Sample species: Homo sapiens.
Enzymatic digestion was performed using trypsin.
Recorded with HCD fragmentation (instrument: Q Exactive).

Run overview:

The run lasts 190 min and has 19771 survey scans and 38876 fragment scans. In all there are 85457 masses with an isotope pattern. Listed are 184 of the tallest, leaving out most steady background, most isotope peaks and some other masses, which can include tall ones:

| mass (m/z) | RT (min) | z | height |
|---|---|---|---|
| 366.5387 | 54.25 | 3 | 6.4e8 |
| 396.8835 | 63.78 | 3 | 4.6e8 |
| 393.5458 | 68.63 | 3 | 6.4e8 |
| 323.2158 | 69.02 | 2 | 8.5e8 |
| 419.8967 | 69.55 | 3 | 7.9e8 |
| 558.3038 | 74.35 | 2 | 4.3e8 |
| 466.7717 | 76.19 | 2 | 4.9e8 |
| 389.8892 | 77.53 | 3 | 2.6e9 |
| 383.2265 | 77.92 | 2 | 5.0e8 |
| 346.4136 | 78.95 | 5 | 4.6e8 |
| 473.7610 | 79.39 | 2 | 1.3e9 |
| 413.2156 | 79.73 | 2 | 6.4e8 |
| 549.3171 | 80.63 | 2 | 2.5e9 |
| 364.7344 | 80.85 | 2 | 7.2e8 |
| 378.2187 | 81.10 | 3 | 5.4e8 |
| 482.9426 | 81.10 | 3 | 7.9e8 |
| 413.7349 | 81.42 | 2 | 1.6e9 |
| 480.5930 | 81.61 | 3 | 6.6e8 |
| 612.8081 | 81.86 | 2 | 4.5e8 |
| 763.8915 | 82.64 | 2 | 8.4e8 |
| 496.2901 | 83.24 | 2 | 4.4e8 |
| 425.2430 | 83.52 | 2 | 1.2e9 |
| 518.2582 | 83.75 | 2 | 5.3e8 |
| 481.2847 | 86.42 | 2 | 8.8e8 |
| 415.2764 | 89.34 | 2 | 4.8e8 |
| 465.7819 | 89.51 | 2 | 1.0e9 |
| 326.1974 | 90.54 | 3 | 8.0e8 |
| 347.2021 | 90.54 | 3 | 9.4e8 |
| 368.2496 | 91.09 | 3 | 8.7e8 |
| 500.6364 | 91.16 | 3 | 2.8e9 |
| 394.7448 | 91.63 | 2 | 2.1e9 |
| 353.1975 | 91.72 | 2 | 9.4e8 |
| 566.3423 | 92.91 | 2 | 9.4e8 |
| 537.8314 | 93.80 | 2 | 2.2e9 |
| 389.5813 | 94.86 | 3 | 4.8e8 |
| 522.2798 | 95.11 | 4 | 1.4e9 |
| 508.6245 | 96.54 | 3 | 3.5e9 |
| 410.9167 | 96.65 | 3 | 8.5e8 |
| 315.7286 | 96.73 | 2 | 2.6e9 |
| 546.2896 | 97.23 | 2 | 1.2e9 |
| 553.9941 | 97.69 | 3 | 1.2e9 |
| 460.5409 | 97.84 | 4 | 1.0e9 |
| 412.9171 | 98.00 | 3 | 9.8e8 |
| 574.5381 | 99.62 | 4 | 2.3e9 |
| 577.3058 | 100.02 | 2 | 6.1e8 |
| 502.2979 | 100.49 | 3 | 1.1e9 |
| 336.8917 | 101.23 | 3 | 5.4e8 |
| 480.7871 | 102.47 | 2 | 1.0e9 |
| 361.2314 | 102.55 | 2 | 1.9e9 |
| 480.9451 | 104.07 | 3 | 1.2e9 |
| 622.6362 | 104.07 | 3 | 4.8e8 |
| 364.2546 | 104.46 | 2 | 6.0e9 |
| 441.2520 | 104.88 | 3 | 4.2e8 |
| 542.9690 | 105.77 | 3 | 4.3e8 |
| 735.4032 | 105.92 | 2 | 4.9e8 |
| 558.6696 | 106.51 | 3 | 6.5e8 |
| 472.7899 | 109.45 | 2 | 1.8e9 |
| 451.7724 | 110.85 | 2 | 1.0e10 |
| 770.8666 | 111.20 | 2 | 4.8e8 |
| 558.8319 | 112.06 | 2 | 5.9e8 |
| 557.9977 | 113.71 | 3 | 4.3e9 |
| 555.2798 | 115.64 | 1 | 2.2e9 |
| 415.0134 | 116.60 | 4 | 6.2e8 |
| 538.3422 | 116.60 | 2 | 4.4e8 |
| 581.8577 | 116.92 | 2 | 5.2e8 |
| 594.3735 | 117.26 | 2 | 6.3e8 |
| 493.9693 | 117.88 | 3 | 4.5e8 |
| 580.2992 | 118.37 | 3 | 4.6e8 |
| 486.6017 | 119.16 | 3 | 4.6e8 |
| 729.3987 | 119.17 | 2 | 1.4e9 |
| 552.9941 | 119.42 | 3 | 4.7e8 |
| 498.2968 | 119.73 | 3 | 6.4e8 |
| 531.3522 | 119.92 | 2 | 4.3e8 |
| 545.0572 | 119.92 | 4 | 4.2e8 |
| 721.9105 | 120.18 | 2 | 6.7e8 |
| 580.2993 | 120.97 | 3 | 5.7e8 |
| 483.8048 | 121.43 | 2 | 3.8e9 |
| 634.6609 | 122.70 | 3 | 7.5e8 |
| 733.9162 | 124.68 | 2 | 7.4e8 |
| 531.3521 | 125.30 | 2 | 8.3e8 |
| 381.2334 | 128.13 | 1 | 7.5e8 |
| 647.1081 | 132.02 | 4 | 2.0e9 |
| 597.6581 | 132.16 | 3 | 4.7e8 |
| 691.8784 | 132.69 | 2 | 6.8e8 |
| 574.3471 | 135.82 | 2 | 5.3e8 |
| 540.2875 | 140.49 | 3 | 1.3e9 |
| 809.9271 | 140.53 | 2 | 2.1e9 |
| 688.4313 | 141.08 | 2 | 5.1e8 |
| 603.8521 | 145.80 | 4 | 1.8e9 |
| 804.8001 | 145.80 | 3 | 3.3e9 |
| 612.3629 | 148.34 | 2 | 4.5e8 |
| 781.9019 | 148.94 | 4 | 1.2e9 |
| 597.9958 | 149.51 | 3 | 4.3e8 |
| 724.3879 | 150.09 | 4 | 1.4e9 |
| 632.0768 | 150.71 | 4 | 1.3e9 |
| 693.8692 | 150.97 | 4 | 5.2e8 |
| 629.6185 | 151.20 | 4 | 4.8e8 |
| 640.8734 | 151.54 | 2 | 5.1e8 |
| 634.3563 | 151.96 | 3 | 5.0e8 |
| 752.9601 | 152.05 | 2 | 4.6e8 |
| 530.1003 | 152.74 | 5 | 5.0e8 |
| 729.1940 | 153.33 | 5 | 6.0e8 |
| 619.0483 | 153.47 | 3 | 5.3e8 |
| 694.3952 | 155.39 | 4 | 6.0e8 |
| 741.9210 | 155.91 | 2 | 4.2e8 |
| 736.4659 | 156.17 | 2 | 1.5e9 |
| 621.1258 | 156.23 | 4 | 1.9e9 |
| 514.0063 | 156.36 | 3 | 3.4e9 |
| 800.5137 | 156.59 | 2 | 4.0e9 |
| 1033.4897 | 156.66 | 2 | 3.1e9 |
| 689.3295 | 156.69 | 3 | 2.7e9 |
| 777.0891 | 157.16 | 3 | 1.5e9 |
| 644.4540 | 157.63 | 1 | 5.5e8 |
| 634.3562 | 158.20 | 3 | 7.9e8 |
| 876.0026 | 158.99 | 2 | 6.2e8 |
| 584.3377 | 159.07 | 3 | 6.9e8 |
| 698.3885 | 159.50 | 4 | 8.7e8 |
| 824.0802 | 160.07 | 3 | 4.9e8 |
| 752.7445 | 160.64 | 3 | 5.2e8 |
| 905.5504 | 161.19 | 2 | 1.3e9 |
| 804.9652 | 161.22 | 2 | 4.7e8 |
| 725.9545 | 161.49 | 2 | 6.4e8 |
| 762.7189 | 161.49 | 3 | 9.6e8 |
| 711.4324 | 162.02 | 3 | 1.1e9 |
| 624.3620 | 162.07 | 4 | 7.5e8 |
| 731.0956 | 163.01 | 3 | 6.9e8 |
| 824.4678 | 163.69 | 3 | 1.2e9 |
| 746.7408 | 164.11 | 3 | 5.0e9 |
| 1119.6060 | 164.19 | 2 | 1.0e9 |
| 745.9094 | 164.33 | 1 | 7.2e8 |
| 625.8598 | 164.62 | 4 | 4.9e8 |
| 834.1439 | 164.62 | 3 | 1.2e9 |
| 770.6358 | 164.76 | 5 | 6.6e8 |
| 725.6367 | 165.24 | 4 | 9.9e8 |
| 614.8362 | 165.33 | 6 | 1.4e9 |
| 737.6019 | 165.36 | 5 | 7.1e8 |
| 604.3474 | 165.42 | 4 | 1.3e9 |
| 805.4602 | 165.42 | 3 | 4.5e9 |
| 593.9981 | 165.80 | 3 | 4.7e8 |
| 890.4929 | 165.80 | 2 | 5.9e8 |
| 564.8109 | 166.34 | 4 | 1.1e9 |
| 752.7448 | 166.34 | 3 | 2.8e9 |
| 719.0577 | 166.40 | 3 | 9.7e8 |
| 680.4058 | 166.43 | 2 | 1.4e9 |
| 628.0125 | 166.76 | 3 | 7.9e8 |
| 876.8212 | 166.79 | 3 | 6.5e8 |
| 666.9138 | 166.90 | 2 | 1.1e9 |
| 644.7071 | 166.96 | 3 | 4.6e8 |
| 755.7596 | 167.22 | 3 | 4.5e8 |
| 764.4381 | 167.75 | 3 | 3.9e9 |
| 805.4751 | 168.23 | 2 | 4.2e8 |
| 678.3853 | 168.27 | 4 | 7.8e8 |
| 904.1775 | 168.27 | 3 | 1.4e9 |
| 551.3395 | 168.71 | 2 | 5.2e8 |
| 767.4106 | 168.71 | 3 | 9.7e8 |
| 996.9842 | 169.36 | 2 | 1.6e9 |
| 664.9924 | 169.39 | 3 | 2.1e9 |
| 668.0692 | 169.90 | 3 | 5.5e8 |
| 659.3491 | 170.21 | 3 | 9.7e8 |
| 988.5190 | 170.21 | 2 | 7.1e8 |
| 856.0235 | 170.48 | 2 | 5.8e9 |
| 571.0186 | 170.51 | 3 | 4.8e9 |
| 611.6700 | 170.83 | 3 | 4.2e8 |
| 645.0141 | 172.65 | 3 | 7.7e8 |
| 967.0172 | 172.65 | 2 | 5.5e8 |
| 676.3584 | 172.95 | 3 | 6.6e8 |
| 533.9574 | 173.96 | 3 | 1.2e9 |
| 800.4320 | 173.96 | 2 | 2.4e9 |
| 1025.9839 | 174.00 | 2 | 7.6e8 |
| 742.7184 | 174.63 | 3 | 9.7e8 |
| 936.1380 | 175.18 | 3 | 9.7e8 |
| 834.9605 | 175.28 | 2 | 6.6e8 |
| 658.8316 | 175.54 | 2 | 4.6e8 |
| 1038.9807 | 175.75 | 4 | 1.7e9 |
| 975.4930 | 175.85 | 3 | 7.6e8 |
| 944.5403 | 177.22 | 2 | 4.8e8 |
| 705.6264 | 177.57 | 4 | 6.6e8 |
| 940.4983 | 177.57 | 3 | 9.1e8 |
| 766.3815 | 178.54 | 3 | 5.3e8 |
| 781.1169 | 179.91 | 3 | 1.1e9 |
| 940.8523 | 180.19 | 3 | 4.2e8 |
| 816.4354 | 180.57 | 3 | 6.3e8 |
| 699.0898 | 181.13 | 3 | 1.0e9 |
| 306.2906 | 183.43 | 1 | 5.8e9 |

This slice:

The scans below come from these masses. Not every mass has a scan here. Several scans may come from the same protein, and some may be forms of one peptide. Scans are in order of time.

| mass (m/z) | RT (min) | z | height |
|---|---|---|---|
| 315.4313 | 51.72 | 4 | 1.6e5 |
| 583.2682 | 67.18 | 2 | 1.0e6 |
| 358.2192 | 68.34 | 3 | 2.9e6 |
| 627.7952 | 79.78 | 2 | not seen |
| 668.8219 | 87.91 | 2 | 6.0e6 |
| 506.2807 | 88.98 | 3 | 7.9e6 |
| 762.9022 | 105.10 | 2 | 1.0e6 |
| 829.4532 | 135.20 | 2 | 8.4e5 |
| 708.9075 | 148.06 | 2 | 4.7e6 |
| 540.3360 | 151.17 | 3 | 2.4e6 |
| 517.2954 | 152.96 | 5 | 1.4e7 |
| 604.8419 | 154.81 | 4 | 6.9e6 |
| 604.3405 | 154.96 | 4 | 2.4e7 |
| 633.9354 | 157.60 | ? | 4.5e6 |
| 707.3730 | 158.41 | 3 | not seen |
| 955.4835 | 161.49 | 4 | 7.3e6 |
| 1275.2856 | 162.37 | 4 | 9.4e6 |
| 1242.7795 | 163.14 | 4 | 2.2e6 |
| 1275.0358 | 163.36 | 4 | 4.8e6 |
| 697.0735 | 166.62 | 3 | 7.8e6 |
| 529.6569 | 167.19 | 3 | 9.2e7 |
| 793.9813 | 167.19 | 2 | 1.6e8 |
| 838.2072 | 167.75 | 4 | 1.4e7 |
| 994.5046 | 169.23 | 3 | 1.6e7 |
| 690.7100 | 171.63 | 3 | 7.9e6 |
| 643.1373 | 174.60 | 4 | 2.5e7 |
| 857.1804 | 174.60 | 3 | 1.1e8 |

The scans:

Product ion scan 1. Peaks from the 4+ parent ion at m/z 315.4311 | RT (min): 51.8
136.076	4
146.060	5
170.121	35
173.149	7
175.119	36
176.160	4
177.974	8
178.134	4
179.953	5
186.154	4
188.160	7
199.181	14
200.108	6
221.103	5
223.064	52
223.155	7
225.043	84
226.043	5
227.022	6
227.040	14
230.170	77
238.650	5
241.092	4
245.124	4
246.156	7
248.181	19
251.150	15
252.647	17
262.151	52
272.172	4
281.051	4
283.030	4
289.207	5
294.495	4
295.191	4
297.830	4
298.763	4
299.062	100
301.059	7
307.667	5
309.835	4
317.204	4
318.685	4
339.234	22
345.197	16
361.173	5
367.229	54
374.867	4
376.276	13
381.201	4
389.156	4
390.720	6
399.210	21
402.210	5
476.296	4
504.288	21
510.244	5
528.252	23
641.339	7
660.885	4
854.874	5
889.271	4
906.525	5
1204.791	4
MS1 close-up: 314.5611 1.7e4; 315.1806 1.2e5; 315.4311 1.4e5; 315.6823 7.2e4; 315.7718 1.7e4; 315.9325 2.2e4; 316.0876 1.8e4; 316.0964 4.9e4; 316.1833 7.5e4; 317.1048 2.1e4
Candidate peptides:
1. [TMT6plex]-HHLIEHSR picked at isotope +1 (secure, 99%)
What each peak is: whole tag = 230.170; b(1) = 367.229; y(2) = 262.151; y(1) = 175.119; y(4) = 528.252; a(1) = 339.234; y(3) = 399.210; b(2) = 504.288; b(2)++ = 252.647; y(5) = 641.339; y(3)++ = 200.108; y(4)-H2O = 510.244; a(2) = 476.296; y(7)+++ = 297.830; y(2)-NH3 = 245.124; y(3)-H2O = 381.201

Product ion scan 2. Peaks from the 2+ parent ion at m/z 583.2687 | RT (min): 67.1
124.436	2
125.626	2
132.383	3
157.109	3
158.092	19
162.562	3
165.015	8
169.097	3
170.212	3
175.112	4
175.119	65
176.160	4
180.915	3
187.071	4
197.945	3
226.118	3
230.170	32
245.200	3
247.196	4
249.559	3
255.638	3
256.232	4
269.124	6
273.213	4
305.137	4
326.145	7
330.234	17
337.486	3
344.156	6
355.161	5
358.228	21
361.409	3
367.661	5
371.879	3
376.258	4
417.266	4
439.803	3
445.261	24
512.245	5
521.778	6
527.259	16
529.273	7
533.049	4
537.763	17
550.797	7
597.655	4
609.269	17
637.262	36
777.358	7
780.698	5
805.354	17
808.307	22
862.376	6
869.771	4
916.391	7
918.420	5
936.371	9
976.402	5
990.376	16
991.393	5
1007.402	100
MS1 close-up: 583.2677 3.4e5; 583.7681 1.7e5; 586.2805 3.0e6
Candidate peptides: unidentified

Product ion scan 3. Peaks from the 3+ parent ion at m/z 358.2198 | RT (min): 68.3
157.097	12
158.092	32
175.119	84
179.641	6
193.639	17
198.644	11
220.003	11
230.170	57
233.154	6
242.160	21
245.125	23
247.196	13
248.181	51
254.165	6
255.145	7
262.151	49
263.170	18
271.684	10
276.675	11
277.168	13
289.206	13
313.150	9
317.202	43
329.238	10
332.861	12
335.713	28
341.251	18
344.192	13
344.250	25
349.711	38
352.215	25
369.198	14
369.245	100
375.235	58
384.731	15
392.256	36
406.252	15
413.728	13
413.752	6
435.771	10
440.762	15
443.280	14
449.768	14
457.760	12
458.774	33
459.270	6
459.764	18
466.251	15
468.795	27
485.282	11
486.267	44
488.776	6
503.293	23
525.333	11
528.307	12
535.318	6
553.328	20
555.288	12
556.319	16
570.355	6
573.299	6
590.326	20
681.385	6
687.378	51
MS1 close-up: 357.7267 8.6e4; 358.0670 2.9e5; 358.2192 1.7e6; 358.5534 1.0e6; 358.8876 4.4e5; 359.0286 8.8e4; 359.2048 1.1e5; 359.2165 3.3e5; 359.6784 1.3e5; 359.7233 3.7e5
Candidate peptides:
1. [TMT6plex]-RPSQLSR (secure, 99%)
What each peak is: y(1) = 175.119; y(3) = 375.235; whole tag = 230.170; y(6) = 687.378; y(2) = 262.151; y(4)-NH3 = 486.267; b(4)++ = 349.711; y(1)-NH3 = 158.092; precursor-H2O+++ = 352.215; y(4) = 503.293; y(2)-NH3 = 245.125; b(3)-NH3 = 553.328; y(5) = 590.326; b(1)++ = 193.639; b(6)-H2O++ = 440.762; b(5)++ = 406.252; b(6)++ = 449.768; b(3)-NH3++ = 277.168; y(6)++ = 344.192; y(4)-H2O = 485.282; b(3)-H2O++ = 276.675; internal PSQ = 313.150; y(5)-NH3 = 573.299; b(3) = 570.355; b(4)-NH3 = 681.385

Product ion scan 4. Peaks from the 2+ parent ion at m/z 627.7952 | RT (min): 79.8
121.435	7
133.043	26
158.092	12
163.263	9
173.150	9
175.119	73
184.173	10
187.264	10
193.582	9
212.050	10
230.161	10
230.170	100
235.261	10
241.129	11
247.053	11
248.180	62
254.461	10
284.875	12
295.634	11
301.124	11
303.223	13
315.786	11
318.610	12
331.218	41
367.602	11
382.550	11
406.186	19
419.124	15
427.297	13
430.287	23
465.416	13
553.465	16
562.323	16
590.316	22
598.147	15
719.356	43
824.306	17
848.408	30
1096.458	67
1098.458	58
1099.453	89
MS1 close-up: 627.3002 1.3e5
Candidate peptides: no reliable match

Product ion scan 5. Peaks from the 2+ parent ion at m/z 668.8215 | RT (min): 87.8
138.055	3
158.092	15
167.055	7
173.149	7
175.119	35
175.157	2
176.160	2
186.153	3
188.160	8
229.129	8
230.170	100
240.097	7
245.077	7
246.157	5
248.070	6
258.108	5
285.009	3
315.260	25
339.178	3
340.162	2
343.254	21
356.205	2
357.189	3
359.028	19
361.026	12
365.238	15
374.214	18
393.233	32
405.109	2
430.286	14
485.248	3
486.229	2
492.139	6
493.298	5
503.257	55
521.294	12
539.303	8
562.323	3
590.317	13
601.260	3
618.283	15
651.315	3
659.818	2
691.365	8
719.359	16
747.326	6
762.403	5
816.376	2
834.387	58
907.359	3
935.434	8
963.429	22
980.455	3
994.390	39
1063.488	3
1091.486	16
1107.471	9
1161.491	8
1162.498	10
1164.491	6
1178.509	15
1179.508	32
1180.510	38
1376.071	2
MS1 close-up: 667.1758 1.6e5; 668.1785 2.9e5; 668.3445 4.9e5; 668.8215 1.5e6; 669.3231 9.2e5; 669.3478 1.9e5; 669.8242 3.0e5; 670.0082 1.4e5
Candidate peptides:
1. [TMT6plex]-ISC[Carbamidomethyl]EDEQAR (secure, 99%)
What each peak is: whole tag = 230.170; b(5) = 834.387; y(4) = 503.257; y(8) = 994.390; y(1) = 175.119; a(1) = 315.260; b(6) = 963.429; b(1) = 343.254; y(3) = 374.214; b(4) = 719.359; b(7) = 1091.486; y(5) = 618.283; y(1)-NH3 = 158.092; b(2) = 430.286; b(3) = 590.317; a(6) = 935.434; y(2)-NH3 = 229.129; a(4) = 691.365; internal ED = 245.077; internal EQ-H2O = 240.097; y(6) = 747.326; internal SC[Carbamidomethyl]ED = 492.139; internal SC[Carbamidomethyl] = 248.070; y(2) = 246.157; internal EQ = 258.108; y(4)-H2O = 485.248; y(7) = 907.359; a(7) = 1063.488; a(3) = 562.323; y(3)-NH3 = 357.189; y(5)-NH3 = 601.260; b(5)-H2O = 816.376; internal C[Carbamidomethyl]ED = 405.109; precursor-H2O++ = 659.818; y(3)-H2O = 356.205; y(4)-NH3 = 486.229

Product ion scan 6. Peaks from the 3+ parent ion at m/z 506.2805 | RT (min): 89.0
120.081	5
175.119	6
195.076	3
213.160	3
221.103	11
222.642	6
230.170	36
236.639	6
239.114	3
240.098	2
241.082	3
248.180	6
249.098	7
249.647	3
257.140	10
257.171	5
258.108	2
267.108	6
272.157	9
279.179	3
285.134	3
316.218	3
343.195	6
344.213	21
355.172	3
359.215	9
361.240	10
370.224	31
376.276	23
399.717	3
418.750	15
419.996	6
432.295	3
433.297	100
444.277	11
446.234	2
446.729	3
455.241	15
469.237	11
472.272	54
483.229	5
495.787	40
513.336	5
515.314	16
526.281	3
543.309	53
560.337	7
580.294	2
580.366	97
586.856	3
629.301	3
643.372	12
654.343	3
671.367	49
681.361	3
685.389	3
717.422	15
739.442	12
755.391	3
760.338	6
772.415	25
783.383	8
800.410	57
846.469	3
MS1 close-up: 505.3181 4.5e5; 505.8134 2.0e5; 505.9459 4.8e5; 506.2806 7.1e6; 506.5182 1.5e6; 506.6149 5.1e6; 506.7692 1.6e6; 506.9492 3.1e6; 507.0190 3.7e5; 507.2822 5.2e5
Candidate peptides:
1. [TMT6plex]-NQAQEHFGK[TMT6plex] (secure, 99%)
What each peak is: y(2) = 433.297; y(3) = 580.366; b(5) = 800.410; b(2) = 472.272; b(3) = 543.309; b(4) = 671.367; whole tag = 230.170; a(5) = 772.415; y(1) = 376.276; b(1) = 344.213; a(3) = 515.314; y(4) = 717.422; b(2)-NH3 = 455.241; a(4) = 643.372; b(6)++ = 469.237; a(2) = 444.277; internal HF-CO = 257.140; y(4)++ = 359.215; b(5)-NH3 = 783.383; internal EH-H2O = 249.098; internal EH = 267.108; imm. F = 120.081; a(1) = 316.218; internal HF = 285.134; b(4)-NH3 = 654.343; b(3)-NH3 = 526.281; internal EH-CO = 239.114; y(5) = 846.469; internal QE = 258.108; internal QE-H2O = 240.098

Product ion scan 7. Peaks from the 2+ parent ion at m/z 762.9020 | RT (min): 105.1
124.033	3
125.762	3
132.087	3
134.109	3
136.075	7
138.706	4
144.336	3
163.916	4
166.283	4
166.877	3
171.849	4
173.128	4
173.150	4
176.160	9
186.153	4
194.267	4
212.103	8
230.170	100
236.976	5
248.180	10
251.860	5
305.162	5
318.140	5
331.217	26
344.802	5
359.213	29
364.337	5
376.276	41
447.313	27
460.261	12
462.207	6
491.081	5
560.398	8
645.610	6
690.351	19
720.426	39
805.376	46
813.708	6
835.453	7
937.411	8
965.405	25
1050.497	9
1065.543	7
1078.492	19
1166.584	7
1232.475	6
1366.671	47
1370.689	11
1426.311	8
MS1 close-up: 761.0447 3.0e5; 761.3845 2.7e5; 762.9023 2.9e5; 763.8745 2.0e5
Candidate peptides:
1. [TMT6plex]-ETTEDC[Carbamidomethyl]IAK[TMT6plex] (secure, 99%)
What each peak is: whole tag = 230.170; b(5) = 805.376; y(1) = 376.276; y(4) = 720.426; b(1) = 359.213; y(2) = 447.313; a(1) = 331.217; b(6) = 965.405; b(7) = 1078.492; b(4) = 690.351; b(2) = 460.261; a(7) = 1050.497; y(3) = 560.398; a(6) = 937.411; y(8) = 1166.584; y(5) = 835.453; y(7) = 1065.543

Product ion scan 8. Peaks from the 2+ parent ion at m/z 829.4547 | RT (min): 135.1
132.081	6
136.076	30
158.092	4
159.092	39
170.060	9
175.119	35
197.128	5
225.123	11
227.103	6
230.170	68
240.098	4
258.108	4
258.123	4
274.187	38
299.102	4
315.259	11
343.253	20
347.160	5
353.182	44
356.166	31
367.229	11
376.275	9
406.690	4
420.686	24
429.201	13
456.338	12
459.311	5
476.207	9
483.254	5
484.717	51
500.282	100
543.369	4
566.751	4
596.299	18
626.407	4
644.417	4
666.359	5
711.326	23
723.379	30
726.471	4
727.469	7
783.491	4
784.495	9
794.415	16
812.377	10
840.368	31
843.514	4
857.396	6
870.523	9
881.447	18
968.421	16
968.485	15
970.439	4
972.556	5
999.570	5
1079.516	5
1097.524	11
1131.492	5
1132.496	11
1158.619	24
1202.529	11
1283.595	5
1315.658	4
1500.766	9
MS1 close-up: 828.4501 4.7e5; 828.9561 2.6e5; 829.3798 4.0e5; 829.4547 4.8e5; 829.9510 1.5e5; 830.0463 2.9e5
Candidate peptides:
1. [TMT6plex]-LLSTAQEADPEVR (secure, 99%)
What each peak is: y(4) = 500.282; whole tag = 230.170; y(2) = 274.187; y(1) = 175.119; b(9) = 1158.619; b(1) = 343.253; b(2) = 456.338; a(1) = 315.259; y(10)-H2O = 1097.524; b(7) = 972.556; y(4)-NH3 = 483.254; y(1)-NH3 = 158.092; b(4)-H2O = 626.407; b(4) = 644.417; b(3) = 543.369; y(12) = 1315.658; b(6) = 843.514

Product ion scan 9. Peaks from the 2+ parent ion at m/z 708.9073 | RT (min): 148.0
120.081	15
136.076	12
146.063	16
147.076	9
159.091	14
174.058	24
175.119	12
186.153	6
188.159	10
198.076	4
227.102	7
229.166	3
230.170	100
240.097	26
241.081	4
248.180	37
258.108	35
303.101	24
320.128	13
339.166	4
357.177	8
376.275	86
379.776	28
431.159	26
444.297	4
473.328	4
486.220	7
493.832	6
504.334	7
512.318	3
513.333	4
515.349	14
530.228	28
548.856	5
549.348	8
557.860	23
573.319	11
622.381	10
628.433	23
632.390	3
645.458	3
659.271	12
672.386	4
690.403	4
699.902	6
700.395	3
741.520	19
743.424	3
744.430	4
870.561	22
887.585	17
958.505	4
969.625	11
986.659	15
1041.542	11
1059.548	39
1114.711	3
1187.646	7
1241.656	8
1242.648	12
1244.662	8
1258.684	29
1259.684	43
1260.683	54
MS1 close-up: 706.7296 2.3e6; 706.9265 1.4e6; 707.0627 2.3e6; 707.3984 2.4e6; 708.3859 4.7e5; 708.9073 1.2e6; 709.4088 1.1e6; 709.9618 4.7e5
Candidate peptides:
1. [Acetyl]-MEQVEILRK[TMT6plex] (secure, 99%)
What each peak is: whole tag = 230.170; y(1) = 376.275; internal EQ = 258.108; y(4)++ = 379.776; b(4) = 530.228; b(3) = 431.159; internal EQ-H2O = 240.097; b(2) = 303.101; b(1) = 174.058; y(7)++ = 557.860; y(3)-NH3 = 628.433; y(5)-NH3 = 870.561; y(4)-NH3 = 741.520; y(5) = 887.585; a(1) = 146.063; y(6) = 986.659; y(2)-NH3 = 515.349; b(5) = 659.271; y(6)-NH3 = 969.625; b(8) = 1041.542; y(8)++ = 622.381; y(7)-NH3++ = 549.348; internal EQV = 357.177; internal EQVE = 486.220; precursor-H2O++ = 699.902; y(6)++ = 493.832; y(7)-H2O++ = 548.856; internal EQV-H2O = 339.166; y(5)++ = 444.297; precursor-NH3++ = 700.395; y(3) = 645.458; internal EILR = 512.318; y(7) = 1114.711

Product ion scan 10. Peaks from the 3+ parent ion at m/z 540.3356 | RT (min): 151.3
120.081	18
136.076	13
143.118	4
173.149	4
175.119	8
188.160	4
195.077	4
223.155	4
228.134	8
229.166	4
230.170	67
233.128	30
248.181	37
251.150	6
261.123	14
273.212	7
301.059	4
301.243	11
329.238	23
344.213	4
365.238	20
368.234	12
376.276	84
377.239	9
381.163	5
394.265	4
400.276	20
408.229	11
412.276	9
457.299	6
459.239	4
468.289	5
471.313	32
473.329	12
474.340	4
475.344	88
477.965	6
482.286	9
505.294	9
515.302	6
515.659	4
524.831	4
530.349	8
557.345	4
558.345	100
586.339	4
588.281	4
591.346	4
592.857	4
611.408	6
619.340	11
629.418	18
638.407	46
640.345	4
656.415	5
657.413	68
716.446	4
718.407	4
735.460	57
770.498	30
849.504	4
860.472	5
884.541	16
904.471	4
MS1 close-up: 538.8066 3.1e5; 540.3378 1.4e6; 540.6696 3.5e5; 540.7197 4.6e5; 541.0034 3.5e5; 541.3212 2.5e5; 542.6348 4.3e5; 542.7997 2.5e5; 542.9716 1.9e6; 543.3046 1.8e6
Candidate peptides:
1. [TMT6plex]-VAASVLNPYVK[TMT6plex] (secure, 99%)
What each peak is: b(4) = 558.345; y(2) = 475.344; y(1) = 376.276; b(5) = 657.413; whole tag = 230.170; y(4) = 735.460; y(3) = 638.407; b(3) = 471.313; b(6) = 770.498; internal PY-CO = 233.128; b(1) = 329.238; b(2) = 400.276; a(5) = 629.418; b(7) = 884.541; internal PY = 261.123; imm. Y = 136.076; y(4)++ = 368.234; a(1) = 301.243; a(4) = 530.349; internal LN = 228.134; y(5) = 849.504

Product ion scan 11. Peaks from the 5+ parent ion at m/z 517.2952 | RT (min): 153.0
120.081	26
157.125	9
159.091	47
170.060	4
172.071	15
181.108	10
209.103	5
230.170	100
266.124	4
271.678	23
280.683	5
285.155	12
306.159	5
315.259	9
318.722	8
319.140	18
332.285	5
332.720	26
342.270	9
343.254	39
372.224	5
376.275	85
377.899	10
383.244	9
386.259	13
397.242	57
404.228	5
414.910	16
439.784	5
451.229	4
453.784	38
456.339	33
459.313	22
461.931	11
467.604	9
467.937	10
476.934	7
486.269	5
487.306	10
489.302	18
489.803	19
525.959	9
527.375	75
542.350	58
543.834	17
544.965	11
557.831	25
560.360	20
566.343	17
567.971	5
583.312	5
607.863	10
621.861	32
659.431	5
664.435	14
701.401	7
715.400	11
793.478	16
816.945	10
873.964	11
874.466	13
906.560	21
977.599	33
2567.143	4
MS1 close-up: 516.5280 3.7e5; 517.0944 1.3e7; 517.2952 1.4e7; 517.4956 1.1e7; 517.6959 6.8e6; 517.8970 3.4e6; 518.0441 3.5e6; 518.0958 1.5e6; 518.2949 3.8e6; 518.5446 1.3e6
Candidate peptides:
1. [TMT6plex]-IIAHELAHQWFGNLVTM[Oxidation]K[TMT6plex] (probable, 90%)
What each peak is: whole tag = 230.170; y(1) = 376.275; b(3) = 527.375; b(5)++ = 397.242; imm. W = 159.091; b(1) = 343.254; b(6)++ = 453.784; b(2) = 456.339; b(7) = 977.599; b(9)++ = 621.861; imm. F = 120.081; b(4)++ = 332.720; b(8)++ = 557.831; y(2)-CH4SO = 459.313; b(6) = 906.560; y(3)-CH4SO = 560.360; b(7)++ M+1 = 489.803; b(7)++ = 489.302; internal FGN = 319.140; b(5) = 793.478; b(9)+++ = 414.910; internal GN = 172.071; b(4) = 664.435; b(13)++ M+1 = 874.466; internal GNL = 285.155; b(13)++ = 873.964; b(12)+++ = 544.965; b(12)++ = 816.945; internal AH-CO = 181.108; b(11)+++ = 525.959; a(1) = 315.259; b(10)+++ = 476.934; b(8)+++ = 372.224; internal AH = 209.103; y(4)-CH4SO = 659.431; internal HQ = 266.124; internal IAHE = 451.229

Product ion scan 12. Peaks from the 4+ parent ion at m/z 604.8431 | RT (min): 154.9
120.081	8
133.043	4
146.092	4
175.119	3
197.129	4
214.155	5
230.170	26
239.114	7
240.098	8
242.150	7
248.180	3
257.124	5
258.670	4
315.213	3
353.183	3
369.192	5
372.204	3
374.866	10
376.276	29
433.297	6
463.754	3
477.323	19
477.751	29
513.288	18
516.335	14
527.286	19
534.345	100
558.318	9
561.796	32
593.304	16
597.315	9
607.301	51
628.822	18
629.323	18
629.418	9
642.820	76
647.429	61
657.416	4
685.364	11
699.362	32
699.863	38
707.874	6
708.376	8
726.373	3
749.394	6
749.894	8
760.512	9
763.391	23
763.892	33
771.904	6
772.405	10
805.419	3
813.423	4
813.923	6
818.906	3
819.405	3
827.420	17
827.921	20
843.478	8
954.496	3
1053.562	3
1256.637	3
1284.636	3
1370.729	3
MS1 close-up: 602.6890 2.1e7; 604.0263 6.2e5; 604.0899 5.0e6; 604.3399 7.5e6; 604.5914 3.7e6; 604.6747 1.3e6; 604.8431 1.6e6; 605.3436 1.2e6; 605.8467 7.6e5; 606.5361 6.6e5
Candidate peptides:
1. [TMT6plex]-GRDQGPNVC[Carbamidomethyl]ALQQILGTK[TMT6plex] picked at isotope +3 (secure, 99%)
What each peak is: y(3) = 534.345; b(10)++ = 642.820; y(4) = 647.429; b(9)++ = 607.301; b(11)++ M+1 = 699.863; b(12)++ M+1 = 763.892; b(11)++ = 699.362; b(7)++ = 477.751; y(1) = 376.276; whole tag = 230.170; b(12)++ = 763.391; b(13)++ M+1 = 827.921; b(8)++ = 527.286; y(2) = 477.323; b(13)++ = 827.420; y(3)-H2O = 516.335; b(3) = 558.318; y(4)-H2O = 629.418; y(5) = 760.512; internal LQ = 242.150; internal QQ = 257.124; internal LQ-CO = 214.155; imm. C(cam) = 133.043; y(3)-H2O++ = 258.670; b(13)-NH3++ M+1 = 819.405; a(10) = 1256.637; b(5)-NH3 = 726.373; b(10) = 1284.636; b(13)-NH3++ = 818.906; b(7) = 954.496; y(4)-H2O++ = 315.213; b(8) = 1053.562; b(5)++ = 372.204

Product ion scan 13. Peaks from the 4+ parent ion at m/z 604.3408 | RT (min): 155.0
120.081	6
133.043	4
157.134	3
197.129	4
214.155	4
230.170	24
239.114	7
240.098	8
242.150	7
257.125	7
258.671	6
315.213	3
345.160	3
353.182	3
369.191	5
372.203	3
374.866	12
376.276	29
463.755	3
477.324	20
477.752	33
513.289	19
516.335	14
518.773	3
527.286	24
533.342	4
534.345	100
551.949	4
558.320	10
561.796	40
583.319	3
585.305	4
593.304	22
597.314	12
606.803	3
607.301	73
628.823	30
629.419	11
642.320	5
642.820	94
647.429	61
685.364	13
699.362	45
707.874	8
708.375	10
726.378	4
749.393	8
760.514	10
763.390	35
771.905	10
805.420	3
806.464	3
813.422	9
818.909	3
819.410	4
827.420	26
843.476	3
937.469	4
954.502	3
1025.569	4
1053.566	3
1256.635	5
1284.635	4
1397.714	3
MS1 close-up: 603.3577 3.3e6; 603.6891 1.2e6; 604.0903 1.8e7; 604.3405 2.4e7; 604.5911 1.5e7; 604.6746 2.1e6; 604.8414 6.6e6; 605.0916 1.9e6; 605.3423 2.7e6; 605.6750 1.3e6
Candidate peptides:
1. [TMT6plex]-GRDQGPNVC[Carbamidomethyl]ALQQILGTK[TMT6plex] picked at isotope +1 (secure, 99%)
What each peak is: y(3) = 534.345; b(10)++ = 642.820; b(9)++ = 607.301; y(4) = 647.429; b(11)++ = 699.362; b(12)++ = 763.390; b(7)++ = 477.752; y(1) = 376.276; b(13)++ = 827.420; b(8)++ = 527.286; whole tag = 230.170; y(2) = 477.324; y(3)-H2O = 516.335; y(4)-H2O = 629.419; b(3) = 558.320; y(5) = 760.514; internal QQ = 257.125; internal LQ = 242.150; y(3)-H2O++ = 258.671; a(10) = 1256.635; imm. C(cam) = 133.043; b(5)-NH3 = 726.378; internal LQ-CO = 214.155; a(8) = 1025.569; b(13)-NH3++ M+1 = 819.410; b(10) = 1284.635; b(7)-NH3 = 937.469; b(7) = 954.502; b(13)-NH3++ = 818.909; b(11) = 1397.714; b(5)++ = 372.203; internal C[Carbamidomethyl]AL = 345.160; y(4)-H2O++ = 315.213; b(8) = 1053.566; b(8)-NH3++ = 518.773

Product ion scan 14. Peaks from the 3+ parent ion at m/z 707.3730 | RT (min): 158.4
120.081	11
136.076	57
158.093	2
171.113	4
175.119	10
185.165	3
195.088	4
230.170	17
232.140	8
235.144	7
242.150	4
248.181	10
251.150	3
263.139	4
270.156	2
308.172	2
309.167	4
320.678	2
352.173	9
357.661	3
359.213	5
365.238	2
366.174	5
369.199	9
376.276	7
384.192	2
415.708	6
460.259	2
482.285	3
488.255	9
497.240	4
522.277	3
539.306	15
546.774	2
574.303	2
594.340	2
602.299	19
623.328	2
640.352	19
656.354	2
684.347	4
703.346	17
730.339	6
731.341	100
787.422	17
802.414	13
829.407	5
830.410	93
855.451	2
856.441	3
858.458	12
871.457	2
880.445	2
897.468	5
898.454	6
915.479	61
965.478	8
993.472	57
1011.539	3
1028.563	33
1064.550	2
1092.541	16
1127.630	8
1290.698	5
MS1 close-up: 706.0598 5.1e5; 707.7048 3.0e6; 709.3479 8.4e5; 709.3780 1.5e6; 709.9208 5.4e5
Candidate peptides:
1. [TMT6plex]-EENEVYVLGAFTGLHGR (secure, 99%)
What each peak is: b(4) = 731.341; b(5) = 830.410; y(9) = 915.479; imm. Y = 136.076; b(6) = 993.472; y(10) = 1028.563; b(3) = 602.299; y(6) = 640.352; a(4) = 703.346; y(7) = 787.422; whole tag = 230.170; b(7) = 1092.541; y(5) = 539.306; a(5) = 802.414; y(8) = 858.458; imm. F = 120.081; y(1) = 175.119; y(3)-NH3 = 352.173; b(2) = 488.255; y(3) = 369.199; y(2) = 232.140; y(11) = 1127.630; a(6) = 965.478; internal VY-CO = 235.144; y(9)-NH3 = 898.454; b(1) = 359.213; y(12) = 1290.698; y(9)-H2O = 897.468; internal LG = 171.113; internal VY = 263.139; internal HG = 195.088; internal LGA = 242.150; y(5)-NH3 = 522.277; y(4) = 482.285; y(10)-NH3 = 1011.539; internal LH = 251.150; y(6)-NH3 = 623.328; a(3) = 574.303; internal GLH = 308.172; y(6)++ = 320.678; a(2) = 460.259; y(1)-NH3 = 158.093; y(5)++ = 270.156; a(7) = 1064.550

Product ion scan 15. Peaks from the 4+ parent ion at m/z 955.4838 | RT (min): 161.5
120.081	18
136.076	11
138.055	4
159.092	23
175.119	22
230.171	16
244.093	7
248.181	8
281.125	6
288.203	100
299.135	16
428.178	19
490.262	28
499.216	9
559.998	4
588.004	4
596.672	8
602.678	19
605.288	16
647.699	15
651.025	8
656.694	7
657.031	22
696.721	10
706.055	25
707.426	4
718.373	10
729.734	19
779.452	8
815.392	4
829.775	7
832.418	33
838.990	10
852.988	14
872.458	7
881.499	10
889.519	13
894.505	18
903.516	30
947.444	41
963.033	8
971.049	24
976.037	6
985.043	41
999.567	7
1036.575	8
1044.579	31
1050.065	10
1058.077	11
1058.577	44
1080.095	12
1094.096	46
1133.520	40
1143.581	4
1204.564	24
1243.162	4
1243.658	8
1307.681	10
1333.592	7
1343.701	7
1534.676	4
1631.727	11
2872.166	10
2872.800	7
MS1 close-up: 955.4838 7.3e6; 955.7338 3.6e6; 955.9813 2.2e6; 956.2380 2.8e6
Candidate peptides:
1. [TMT6plex]-LREEIEGK[TMT6plex]GSFTYFAPSNEAWDNLDSDIR picked at isotope +1 (secure, 99%)
What each peak is: y(2) = 288.203; b(15)++ = 1094.096; b(14)++ = 1058.577; b(13)++ = 985.043; y(8) = 947.444; y(9) = 1133.520; y(7) = 832.418; b(12)++ = 903.516; y(4) = 490.262; b(14)+++ = 706.055; y(10) = 1204.564; imm. W = 159.092; b(13)+++ = 657.031; y(1) = 175.119; b(12)+++ = 602.678; b(15)+++ = 729.734; internal PSNE = 428.178; b(12)-H2O++ = 894.505; imm. F = 120.081; internal PSN = 299.135; y(5) = 605.288; whole tag = 230.171; b(11)++ = 852.988; y(14) = 1631.727; imm. Y = 136.076; y(6) = 718.373; b(19)++ = 1307.681; b(14)-NH3++ = 1050.065; internal SFTY = 499.216; b(10)++ = 779.452; b(18)++ M+1 = 1243.658; internal NE = 244.093; b(6) = 999.567; y(11) = 1333.592; b(13)-H2O++ = 976.037; internal PSN-H2O = 281.125; b(8)++ = 707.426; b(18)++ = 1243.162; y(13) = 1534.676; y(7)-NH3 = 815.392

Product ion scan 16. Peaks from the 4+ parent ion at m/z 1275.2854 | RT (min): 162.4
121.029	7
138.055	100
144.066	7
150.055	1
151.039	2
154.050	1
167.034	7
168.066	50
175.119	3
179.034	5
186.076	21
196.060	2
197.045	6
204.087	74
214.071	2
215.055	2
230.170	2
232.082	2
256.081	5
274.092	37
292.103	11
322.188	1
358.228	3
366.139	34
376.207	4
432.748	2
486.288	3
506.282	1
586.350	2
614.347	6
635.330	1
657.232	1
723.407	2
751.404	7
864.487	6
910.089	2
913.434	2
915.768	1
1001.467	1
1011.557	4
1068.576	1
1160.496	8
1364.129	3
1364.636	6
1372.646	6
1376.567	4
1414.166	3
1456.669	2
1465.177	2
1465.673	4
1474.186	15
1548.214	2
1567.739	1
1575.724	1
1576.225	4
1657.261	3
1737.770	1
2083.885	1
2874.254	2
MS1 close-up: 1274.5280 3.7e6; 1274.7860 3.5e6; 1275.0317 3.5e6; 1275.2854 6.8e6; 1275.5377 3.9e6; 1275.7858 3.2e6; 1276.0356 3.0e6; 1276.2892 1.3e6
Candidate peptides:
1. [TMT6plex]-QQQHLFGSNVTDC[Carbamidomethyl]SGNFC[Carbamidomethyl]LFR with an N-glycan of about 2353 Da, composition not settled, taking the precursor as the M+1 isotope peak (probable, 90%)
What each peak is: HexNAc fragment oxonium = 138.055; HexNAc oxonium = 204.087; HexNAc-2H2O oxonium = 168.066; HexHexNAc oxonium = 366.139; HexNAc-H2O oxonium = 186.076; Y1++ = 1474.186; y(9) = 1160.496; b(4) = 751.404; HexNAc fragment oxonium = 144.066; b(5) = 864.487; Y0++ = 1372.646; b(3) = 614.347; y(11) = 1376.567; b(6) = 1011.557; Y2++ M+1 = 1576.225; b(4)++ = 376.207; b(2) = 486.288; b(1) = 358.228; y(1) = 175.119; b(5)++ = 432.748; a(4) = 723.407; whole tag = 230.170; y(7) = 913.434; a(3) = 586.350; Y4++ = 1737.770; b(6)++ = 506.282; Y2++ = 1575.724; y(2) = 322.188; b(9)++ = 635.330; b(7) = 1068.576

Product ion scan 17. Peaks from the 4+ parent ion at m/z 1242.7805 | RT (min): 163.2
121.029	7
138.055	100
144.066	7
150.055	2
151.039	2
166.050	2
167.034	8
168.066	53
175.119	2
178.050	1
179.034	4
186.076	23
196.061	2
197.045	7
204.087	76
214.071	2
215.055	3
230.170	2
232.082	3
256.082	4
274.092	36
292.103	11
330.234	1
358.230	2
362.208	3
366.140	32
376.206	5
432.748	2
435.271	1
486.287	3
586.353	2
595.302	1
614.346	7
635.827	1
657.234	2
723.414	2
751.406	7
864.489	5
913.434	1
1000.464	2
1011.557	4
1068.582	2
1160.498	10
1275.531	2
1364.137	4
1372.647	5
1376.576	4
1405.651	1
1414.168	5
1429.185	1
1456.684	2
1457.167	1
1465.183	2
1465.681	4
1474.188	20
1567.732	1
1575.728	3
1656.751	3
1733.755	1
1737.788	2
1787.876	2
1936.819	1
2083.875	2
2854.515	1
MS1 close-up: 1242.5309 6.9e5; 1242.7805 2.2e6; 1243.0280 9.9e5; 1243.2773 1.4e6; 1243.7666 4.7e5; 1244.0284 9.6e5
Candidate peptides:
1. [TMT6plex]-QQQHLFGSNVTDC[Carbamidomethyl]SGNFC[Carbamidomethyl]LFR, glycosylated (about 2223 Da of glycan, composition uncertain), taking the precursor as the M+1 isotope peak (probable, 90%)
What each peak is: HexNAc fragment oxonium = 138.055; HexNAc oxonium = 204.087; HexNAc-2H2O oxonium = 168.066; HexHexNAc oxonium = 366.140; HexNAc-H2O oxonium = 186.076; Y1++ = 1474.188; y(9) = 1160.498; b(4) = 751.406; b(3) = 614.346; HexNAc fragment oxonium = 144.066; Y0++ = 1372.647; b(5) = 864.489; b(4)++ = 376.206; b(6) = 1011.557; y(11) = 1376.576; b(2) = 486.287; Y2++ = 1575.728; Y3++ = 1656.751; b(1) = 358.230; b(5)++ = 432.748; y(10) = 1275.531; Y4++ = 1737.788; y(8) = 1000.464; a(4) = 723.414; b(7) = 1068.582; whole tag = 230.170; y(1) = 175.119; a(3) = 586.353; y(7) = 913.434; y(4) = 595.302; y(3) = 435.271; a(1) = 330.234

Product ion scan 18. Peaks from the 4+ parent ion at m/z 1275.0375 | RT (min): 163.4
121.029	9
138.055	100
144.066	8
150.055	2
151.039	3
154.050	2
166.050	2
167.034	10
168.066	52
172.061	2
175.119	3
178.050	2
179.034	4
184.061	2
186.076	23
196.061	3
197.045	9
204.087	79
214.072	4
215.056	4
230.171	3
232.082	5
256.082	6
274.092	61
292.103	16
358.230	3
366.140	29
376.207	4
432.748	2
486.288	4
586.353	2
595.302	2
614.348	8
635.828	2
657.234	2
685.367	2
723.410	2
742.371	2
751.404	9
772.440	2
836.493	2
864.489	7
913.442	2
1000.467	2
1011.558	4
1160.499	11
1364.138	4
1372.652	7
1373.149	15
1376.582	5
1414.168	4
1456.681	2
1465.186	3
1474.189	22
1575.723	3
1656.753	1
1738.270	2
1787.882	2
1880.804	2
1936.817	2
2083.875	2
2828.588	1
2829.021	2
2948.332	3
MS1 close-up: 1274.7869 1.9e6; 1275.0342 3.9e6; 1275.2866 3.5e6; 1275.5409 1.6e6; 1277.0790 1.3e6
Candidate peptides:
1. [TMT6plex]-QQQHLFGSNVTDC[Carbamidomethyl]SGNFC[Carbamidomethyl]LFR, glycosylated (about 2353 Da of glycan, composition uncertain) (probable, 90%)
What each peak is: HexNAc fragment oxonium = 138.055; HexNAc oxonium = 204.087; HexNAc-2H2O oxonium = 168.066; HexHexNAc oxonium = 366.140; HexNAc-H2O oxonium = 186.076; Y1++ = 1474.189; Y0++ M+1 = 1373.149; y(9) = 1160.499; b(4) = 751.404; HexNAc fragment oxonium = 144.066; b(3) = 614.348; b(5) = 864.489; Y0++ = 1372.652; y(11) = 1376.582; b(6) = 1011.558; b(4)++ = 376.207; b(2) = 486.288; y(1) = 175.119; b(1) = 358.230; Y2++ = 1575.723; whole tag = 230.171; b(5)++ = 432.748; a(4) = 723.410; y(8) = 1000.467; y(5) = 742.371; a(3) = 586.353; a(5) = 836.493; y(4) = 595.302; y(16) = 1880.804; y(7) = 913.442; Y3++ = 1656.753

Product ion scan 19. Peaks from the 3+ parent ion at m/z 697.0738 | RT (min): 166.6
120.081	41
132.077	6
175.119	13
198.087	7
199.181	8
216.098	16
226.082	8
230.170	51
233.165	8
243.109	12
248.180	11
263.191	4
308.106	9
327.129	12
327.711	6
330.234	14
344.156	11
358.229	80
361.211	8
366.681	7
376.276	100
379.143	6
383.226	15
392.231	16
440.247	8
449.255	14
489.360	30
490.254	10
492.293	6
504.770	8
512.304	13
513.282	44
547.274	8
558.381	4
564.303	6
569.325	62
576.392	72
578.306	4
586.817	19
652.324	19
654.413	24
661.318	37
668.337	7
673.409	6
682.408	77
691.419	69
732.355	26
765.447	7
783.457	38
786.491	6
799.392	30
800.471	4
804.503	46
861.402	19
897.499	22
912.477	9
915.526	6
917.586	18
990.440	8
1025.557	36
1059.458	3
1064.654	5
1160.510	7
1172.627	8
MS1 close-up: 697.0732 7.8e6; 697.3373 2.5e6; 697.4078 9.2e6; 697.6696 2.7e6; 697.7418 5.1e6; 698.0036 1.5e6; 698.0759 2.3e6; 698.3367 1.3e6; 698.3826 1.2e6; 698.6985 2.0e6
Candidate peptides:
1. [TMT6plex]-QPGGITNQFLLDSLK[TMT6plex] (secure, 99%)
What each peak is: y(1) = 376.276; b(1) = 358.229; b(5) = 682.408; y(3) = 576.392; y(4) = 691.419; b(4) = 569.325; whole tag = 230.170; y(5) = 804.503; imm. F = 120.081; b(6) = 783.457; b(8) = 1025.557; y(2) = 489.360; a(5) = 654.413; b(7) = 897.499; y(6) = 917.586; internal TN = 216.098; a(1) = 330.234; b(3) = 512.304; internal NQ = 243.109; internal TNQ = 344.156; b(9) = 1172.627; b(6)-H2O = 765.447; internal TN-H2O = 198.087; y(5)-H2O = 786.491; y(4)-H2O = 673.409; y(7) = 1064.654; y(3)-H2O = 558.381

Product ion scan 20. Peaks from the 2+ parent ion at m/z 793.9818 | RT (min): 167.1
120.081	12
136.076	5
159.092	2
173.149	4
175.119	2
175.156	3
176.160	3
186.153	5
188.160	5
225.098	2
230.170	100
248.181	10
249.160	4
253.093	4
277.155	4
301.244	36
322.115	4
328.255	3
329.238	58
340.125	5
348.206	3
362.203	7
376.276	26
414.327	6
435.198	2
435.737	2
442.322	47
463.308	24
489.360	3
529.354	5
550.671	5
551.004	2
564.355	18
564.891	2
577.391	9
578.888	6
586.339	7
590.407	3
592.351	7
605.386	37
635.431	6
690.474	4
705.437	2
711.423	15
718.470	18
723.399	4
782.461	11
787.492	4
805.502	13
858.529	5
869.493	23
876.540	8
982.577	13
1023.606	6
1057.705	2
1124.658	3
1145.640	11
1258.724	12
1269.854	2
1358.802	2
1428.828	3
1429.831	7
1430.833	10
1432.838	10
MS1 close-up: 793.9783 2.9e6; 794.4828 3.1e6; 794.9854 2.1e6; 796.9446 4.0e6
Candidate peptides:
1. [TMT6plex]-VLYLSAFTSK[TMT6plex] (secure, 99%)
What each peak is: whole tag = 230.170; b(1) = 329.238; b(2) = 442.322; b(3) = 605.386; a(1) = 301.244; y(1) = 376.276; y(2) = 463.308; y(6) = 869.493; b(4) = 718.470; y(3) = 564.355; y(4) = 711.423; b(5) = 805.502; y(7) = 982.577; imm. F = 120.081; y(9) = 1258.724; y(8) = 1145.640; y(5) = 782.461; a(3) = 577.391; b(6) = 876.540; a(2) = 414.327; b(7) = 1023.606; b(6)-H2O = 858.529; imm. Y = 136.076; b(5)-H2O = 787.492; a(4) = 690.474; internal LY-CO = 249.160; internal LY = 277.155; b(8) = 1124.658

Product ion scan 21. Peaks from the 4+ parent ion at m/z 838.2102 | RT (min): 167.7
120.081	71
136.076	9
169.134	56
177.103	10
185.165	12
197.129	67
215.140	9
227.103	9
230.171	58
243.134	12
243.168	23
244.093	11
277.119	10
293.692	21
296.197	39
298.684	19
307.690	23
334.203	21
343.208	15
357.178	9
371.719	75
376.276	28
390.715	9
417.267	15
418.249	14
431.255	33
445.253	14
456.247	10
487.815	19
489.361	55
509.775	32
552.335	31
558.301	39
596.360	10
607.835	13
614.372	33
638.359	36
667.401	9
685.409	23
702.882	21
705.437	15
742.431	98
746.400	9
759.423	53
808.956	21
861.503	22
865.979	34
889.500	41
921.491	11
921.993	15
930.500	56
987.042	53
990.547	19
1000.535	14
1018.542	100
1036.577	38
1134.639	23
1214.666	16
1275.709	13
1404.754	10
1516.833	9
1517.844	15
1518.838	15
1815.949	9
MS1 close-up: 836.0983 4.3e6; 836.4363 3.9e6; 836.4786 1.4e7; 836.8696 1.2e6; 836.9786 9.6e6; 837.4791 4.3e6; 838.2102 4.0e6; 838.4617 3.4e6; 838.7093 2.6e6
Candidate peptides:
1. [TMT6plex]-SM[Oxidation]ITAGFEPVVIENVLEGDELRTDLK[TMT6plex] (probable, 90%)
What each peak is: b(8)-CH4SO = 1018.542; b(6)-CH4SO = 742.431; imm. F = 120.081; whole tag = 230.171; y(14)++ = 930.500; y(2) = 489.361; y(15)++ = 987.042; y(11)++ = 759.423; b(7)-CH4SO = 889.500; internal PVV = 296.197; y(16)++ = 1036.577; y(9)++ = 638.359; y(13)++ = 865.979; b(4)-CH4SO = 614.372; y(7)++ = 552.335; y(1) = 376.276; y(18)++ = 1134.639; b(5)-CH4SO = 685.409; y(10)++ = 702.882; y(3)-H2O++ = 293.692; y(12)++ = 808.956; y(6)++ = 487.815; b(10)-CH4SO = 1214.666; y(11) M+1 = 1518.838; y(14)-NH3++ = 921.993; y(4) = 705.437; y(11) = 1517.844; y(9) = 1275.709; y(14)-H2O++ = 921.491; y(10) = 1404.754; internal VIEN = 456.247; internal IEN = 357.178; b(15)-NH3 = 1815.949

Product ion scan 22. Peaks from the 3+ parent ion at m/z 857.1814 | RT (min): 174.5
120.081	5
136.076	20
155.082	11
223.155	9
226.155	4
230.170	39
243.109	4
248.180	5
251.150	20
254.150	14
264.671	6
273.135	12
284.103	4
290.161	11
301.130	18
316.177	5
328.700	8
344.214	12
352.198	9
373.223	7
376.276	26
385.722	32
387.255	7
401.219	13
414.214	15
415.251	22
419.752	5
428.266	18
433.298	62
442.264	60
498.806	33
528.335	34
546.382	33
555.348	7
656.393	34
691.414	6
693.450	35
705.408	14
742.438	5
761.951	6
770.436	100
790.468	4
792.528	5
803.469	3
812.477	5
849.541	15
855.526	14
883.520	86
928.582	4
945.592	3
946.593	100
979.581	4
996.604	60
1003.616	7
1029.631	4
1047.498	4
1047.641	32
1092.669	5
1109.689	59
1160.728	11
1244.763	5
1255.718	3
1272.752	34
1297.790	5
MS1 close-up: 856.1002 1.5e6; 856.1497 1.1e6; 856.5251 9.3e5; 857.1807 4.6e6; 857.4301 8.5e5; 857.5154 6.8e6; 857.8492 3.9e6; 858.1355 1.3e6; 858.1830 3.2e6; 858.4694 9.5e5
Candidate peptides:
1. [TMT6plex]-NALQNIILYHLTPGVFIGK[TMT6plex] (secure, 99%)
What each peak is: y(7) = 946.593; b(5) = 770.436; b(6) = 883.520; y(2) = 433.298; b(7) = 996.604; b(8) = 1109.689; whole tag = 230.170; y(4) = 693.450; b(9) = 1272.752; b(3) = 528.335; b(4) = 656.393; y(3) = 546.382; y(8) = 1047.641; y(1) = 376.276; b(2) = 415.251; internal HL = 251.150; imm. Y = 136.076; internal YH = 301.130; internal LYH = 414.214; y(6) = 849.541; a(6) = 855.526; internal PGV = 254.150; b(10)++ = 705.408; internal PGVF = 401.219; internal YH-CO = 273.135; b(1) = 344.214; y(9) = 1160.728; internal PG = 155.082; internal HL-CO = 223.155; internal HLT = 352.198; a(2) = 387.255; b(11)++ = 761.951; y(10) = 1297.790; a(5) = 742.438; a(9) = 1244.763; b(8)-NH3 = 1092.669; imm. F = 120.081; b(12)++ = 812.477; internal QN = 243.109; y(8)-H2O = 1029.631; b(7)-NH3 = 979.581; b(12)-H2O++ = 803.469; b(9)-NH3 = 1255.718

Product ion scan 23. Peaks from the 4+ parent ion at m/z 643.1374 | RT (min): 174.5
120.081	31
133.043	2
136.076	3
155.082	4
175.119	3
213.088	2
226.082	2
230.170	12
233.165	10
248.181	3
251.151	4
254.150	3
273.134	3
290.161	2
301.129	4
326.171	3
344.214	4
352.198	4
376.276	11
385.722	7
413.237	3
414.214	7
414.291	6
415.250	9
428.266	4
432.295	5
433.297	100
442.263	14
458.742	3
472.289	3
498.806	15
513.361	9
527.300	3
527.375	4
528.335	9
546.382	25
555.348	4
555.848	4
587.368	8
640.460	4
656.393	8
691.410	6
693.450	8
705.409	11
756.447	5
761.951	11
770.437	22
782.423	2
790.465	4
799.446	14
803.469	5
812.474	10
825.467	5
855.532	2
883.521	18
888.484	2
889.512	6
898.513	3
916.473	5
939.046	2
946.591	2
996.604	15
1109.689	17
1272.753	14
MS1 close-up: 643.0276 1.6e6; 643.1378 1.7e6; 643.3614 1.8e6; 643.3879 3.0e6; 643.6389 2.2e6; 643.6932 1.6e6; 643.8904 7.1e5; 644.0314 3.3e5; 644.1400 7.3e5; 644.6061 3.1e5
Same neutral mass as scan 22, in a different charge state and at about the same time. Recurring here: scan 22's b(10)++, b(11)++, b(12)++, y(1), y(2), y(3), y(4) and y(7).
Candidate peptides:
1. [TMT6plex]-NALQNIILYHLTPGVFIGK[TMT6plex] (secure, 99%)
What each peak is: y(2) = 433.297; imm. F = 120.081; y(3) = 546.382; b(5) = 770.437; b(6) = 883.521; b(8) = 1109.689; b(7) = 996.604; b(9) = 1272.753; whole tag = 230.170; b(10)++ = 705.409; b(11)++ = 761.951; y(1) = 376.276; b(12)++ = 812.474; b(3) = 528.335; b(2) = 415.250; y(4) = 693.450; b(4) = 656.393; internal LYH = 414.214; b(14)++ = 889.512; b(12)-H2O++ = 803.469; internal HL = 251.151; internal YH = 301.129; internal PG = 155.082; b(1) = 344.214; internal HLT = 352.198; internal PGV = 254.150; imm. Y = 136.076; internal ILYH = 527.300; internal YH-CO = 273.134; y(7) = 946.591; b(15)++ = 939.046
Likely co-fragmented peptide: [TMT6plex]-ALVENC[Carbamidomethyl]LVPDLWIR (3+), giving y(1) = 175.119; b(2) = 414.291; b(3) = 513.361; y(4) = 587.368; b(5) = 756.447; y(6) = 799.446; y(7) = 898.513; b(6) = 916.473

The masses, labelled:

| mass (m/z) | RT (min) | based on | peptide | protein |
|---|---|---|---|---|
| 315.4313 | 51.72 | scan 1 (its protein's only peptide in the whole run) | [TMT6plex]-HHLIEHSR picked at isotope +1 | ZEB2 (rests on one peptide) |
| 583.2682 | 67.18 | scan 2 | unlabelled | - |
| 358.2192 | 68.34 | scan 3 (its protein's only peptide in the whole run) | [TMT6plex]-RPSQLSR | FYTTD1 (rests on one peptide) |
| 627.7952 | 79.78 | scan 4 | unlabelled | - |
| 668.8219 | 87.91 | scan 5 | [TMT6plex]-ISC[Carbamidomethyl]EDEQAR | PTPN12 |
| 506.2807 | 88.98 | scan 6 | [TMT6plex]-NQAQEHFGK[TMT6plex] | TF |
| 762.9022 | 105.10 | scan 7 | [TMT6plex]-ETTEDC[Carbamidomethyl]IAK[TMT6plex] | TF |
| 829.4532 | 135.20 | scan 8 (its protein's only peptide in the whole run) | [TMT6plex]-LLSTAQEADPEVR | IPO4 (rests on one peptide) |
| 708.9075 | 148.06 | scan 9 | [Acetyl]-MEQVEILRK[TMT6plex] | PTPN12 |
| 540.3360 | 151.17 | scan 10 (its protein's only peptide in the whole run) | [TMT6plex]-VAASVLNPYVK[TMT6plex] | ATP5PO (rests on one peptide) |
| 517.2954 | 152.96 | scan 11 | [TMT6plex]-IIAHELAHQWFGNLVTM[Oxidation]K[TMT6plex] | LNPEP |
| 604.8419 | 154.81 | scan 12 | [TMT6plex]-GRDQGPNVC[Carbamidomethyl]ALQQILGTK[TMT6plex] picked at isotope +3 | POSTN |
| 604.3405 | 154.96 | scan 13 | [TMT6plex]-GRDQGPNVC[Carbamidomethyl]ALQQILGTK[TMT6plex] picked at isotope +1 | POSTN |
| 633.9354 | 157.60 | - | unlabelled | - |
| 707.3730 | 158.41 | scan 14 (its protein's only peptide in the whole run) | [TMT6plex]-EENEVYVLGAFTGLHGR | VNN2 (rests on one peptide) |
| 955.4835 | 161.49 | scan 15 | [TMT6plex]-LREEIEGK[TMT6plex]GSFTYFAPSNEAWDNLDSDIR picked at isotope +1 | POSTN |
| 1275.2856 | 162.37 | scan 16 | [TMT6plex]-QQQHLFGSNVTDC[Carbamidomethyl]SGNFC[Carbamidomethyl]LFR, glycosylated (about 2353 Da of glycan, composition uncertain), taking the precursor as the M+1 isotope peak | TF |
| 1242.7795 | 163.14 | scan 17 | [TMT6plex]-QQQHLFGSNVTDC[Carbamidomethyl]SGNFC[Carbamidomethyl]LFR carrying about 2223 Da of N-glycan of unsettled composition, taking the precursor as the M+1 isotope peak | TF |
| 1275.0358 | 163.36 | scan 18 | [TMT6plex]-QQQHLFGSNVTDC[Carbamidomethyl]SGNFC[Carbamidomethyl]LFR with an N-glycan of about 2353 Da, composition not settled | TF |
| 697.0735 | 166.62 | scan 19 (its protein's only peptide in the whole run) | [TMT6plex]-QPGGITNQFLLDSLK[TMT6plex] | FUT11 (rests on one peptide) |
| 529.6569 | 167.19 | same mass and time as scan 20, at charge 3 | [TMT6plex]-VLYLSAFTSK[TMT6plex] | THY1 |
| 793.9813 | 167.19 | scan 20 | [TMT6plex]-VLYLSAFTSK[TMT6plex] | THY1 |
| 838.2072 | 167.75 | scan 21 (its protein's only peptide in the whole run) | [TMT6plex]-SM[Oxidation]ITAGFEPVVIENVLEGDELRTDLK[TMT6plex] | SEPSECS (rests on one peptide) |
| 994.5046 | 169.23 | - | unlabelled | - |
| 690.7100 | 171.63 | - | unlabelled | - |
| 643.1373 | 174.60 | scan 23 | [TMT6plex]-NALQNIILYHLTPGVFIGK[TMT6plex] | POSTN |
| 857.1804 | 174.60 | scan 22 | [TMT6plex]-NALQNIILYHLTPGVFIGK[TMT6plex] | POSTN |

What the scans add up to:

- Scans 5 and 9: 2 peptides of Tyrosine-protein phosphatase non-receptor type 12 (PTPN12, Q05209). These scans cover residues 1-9 and 162-170 of its 780 residues.
- Scans 6, 7, 16, 17 and 18: 3 peptides of Serotransferrin (TF, P02787). These scans cover residues 287-295, 391-399 and 622-642 of its 698 residues.
- Scans 12, 13, 15, 22 and 23: 3 peptides of Periostin (POSTN, Q15063). These scans cover residues 36-53, 122-150 and 557-575 of its 836 residues.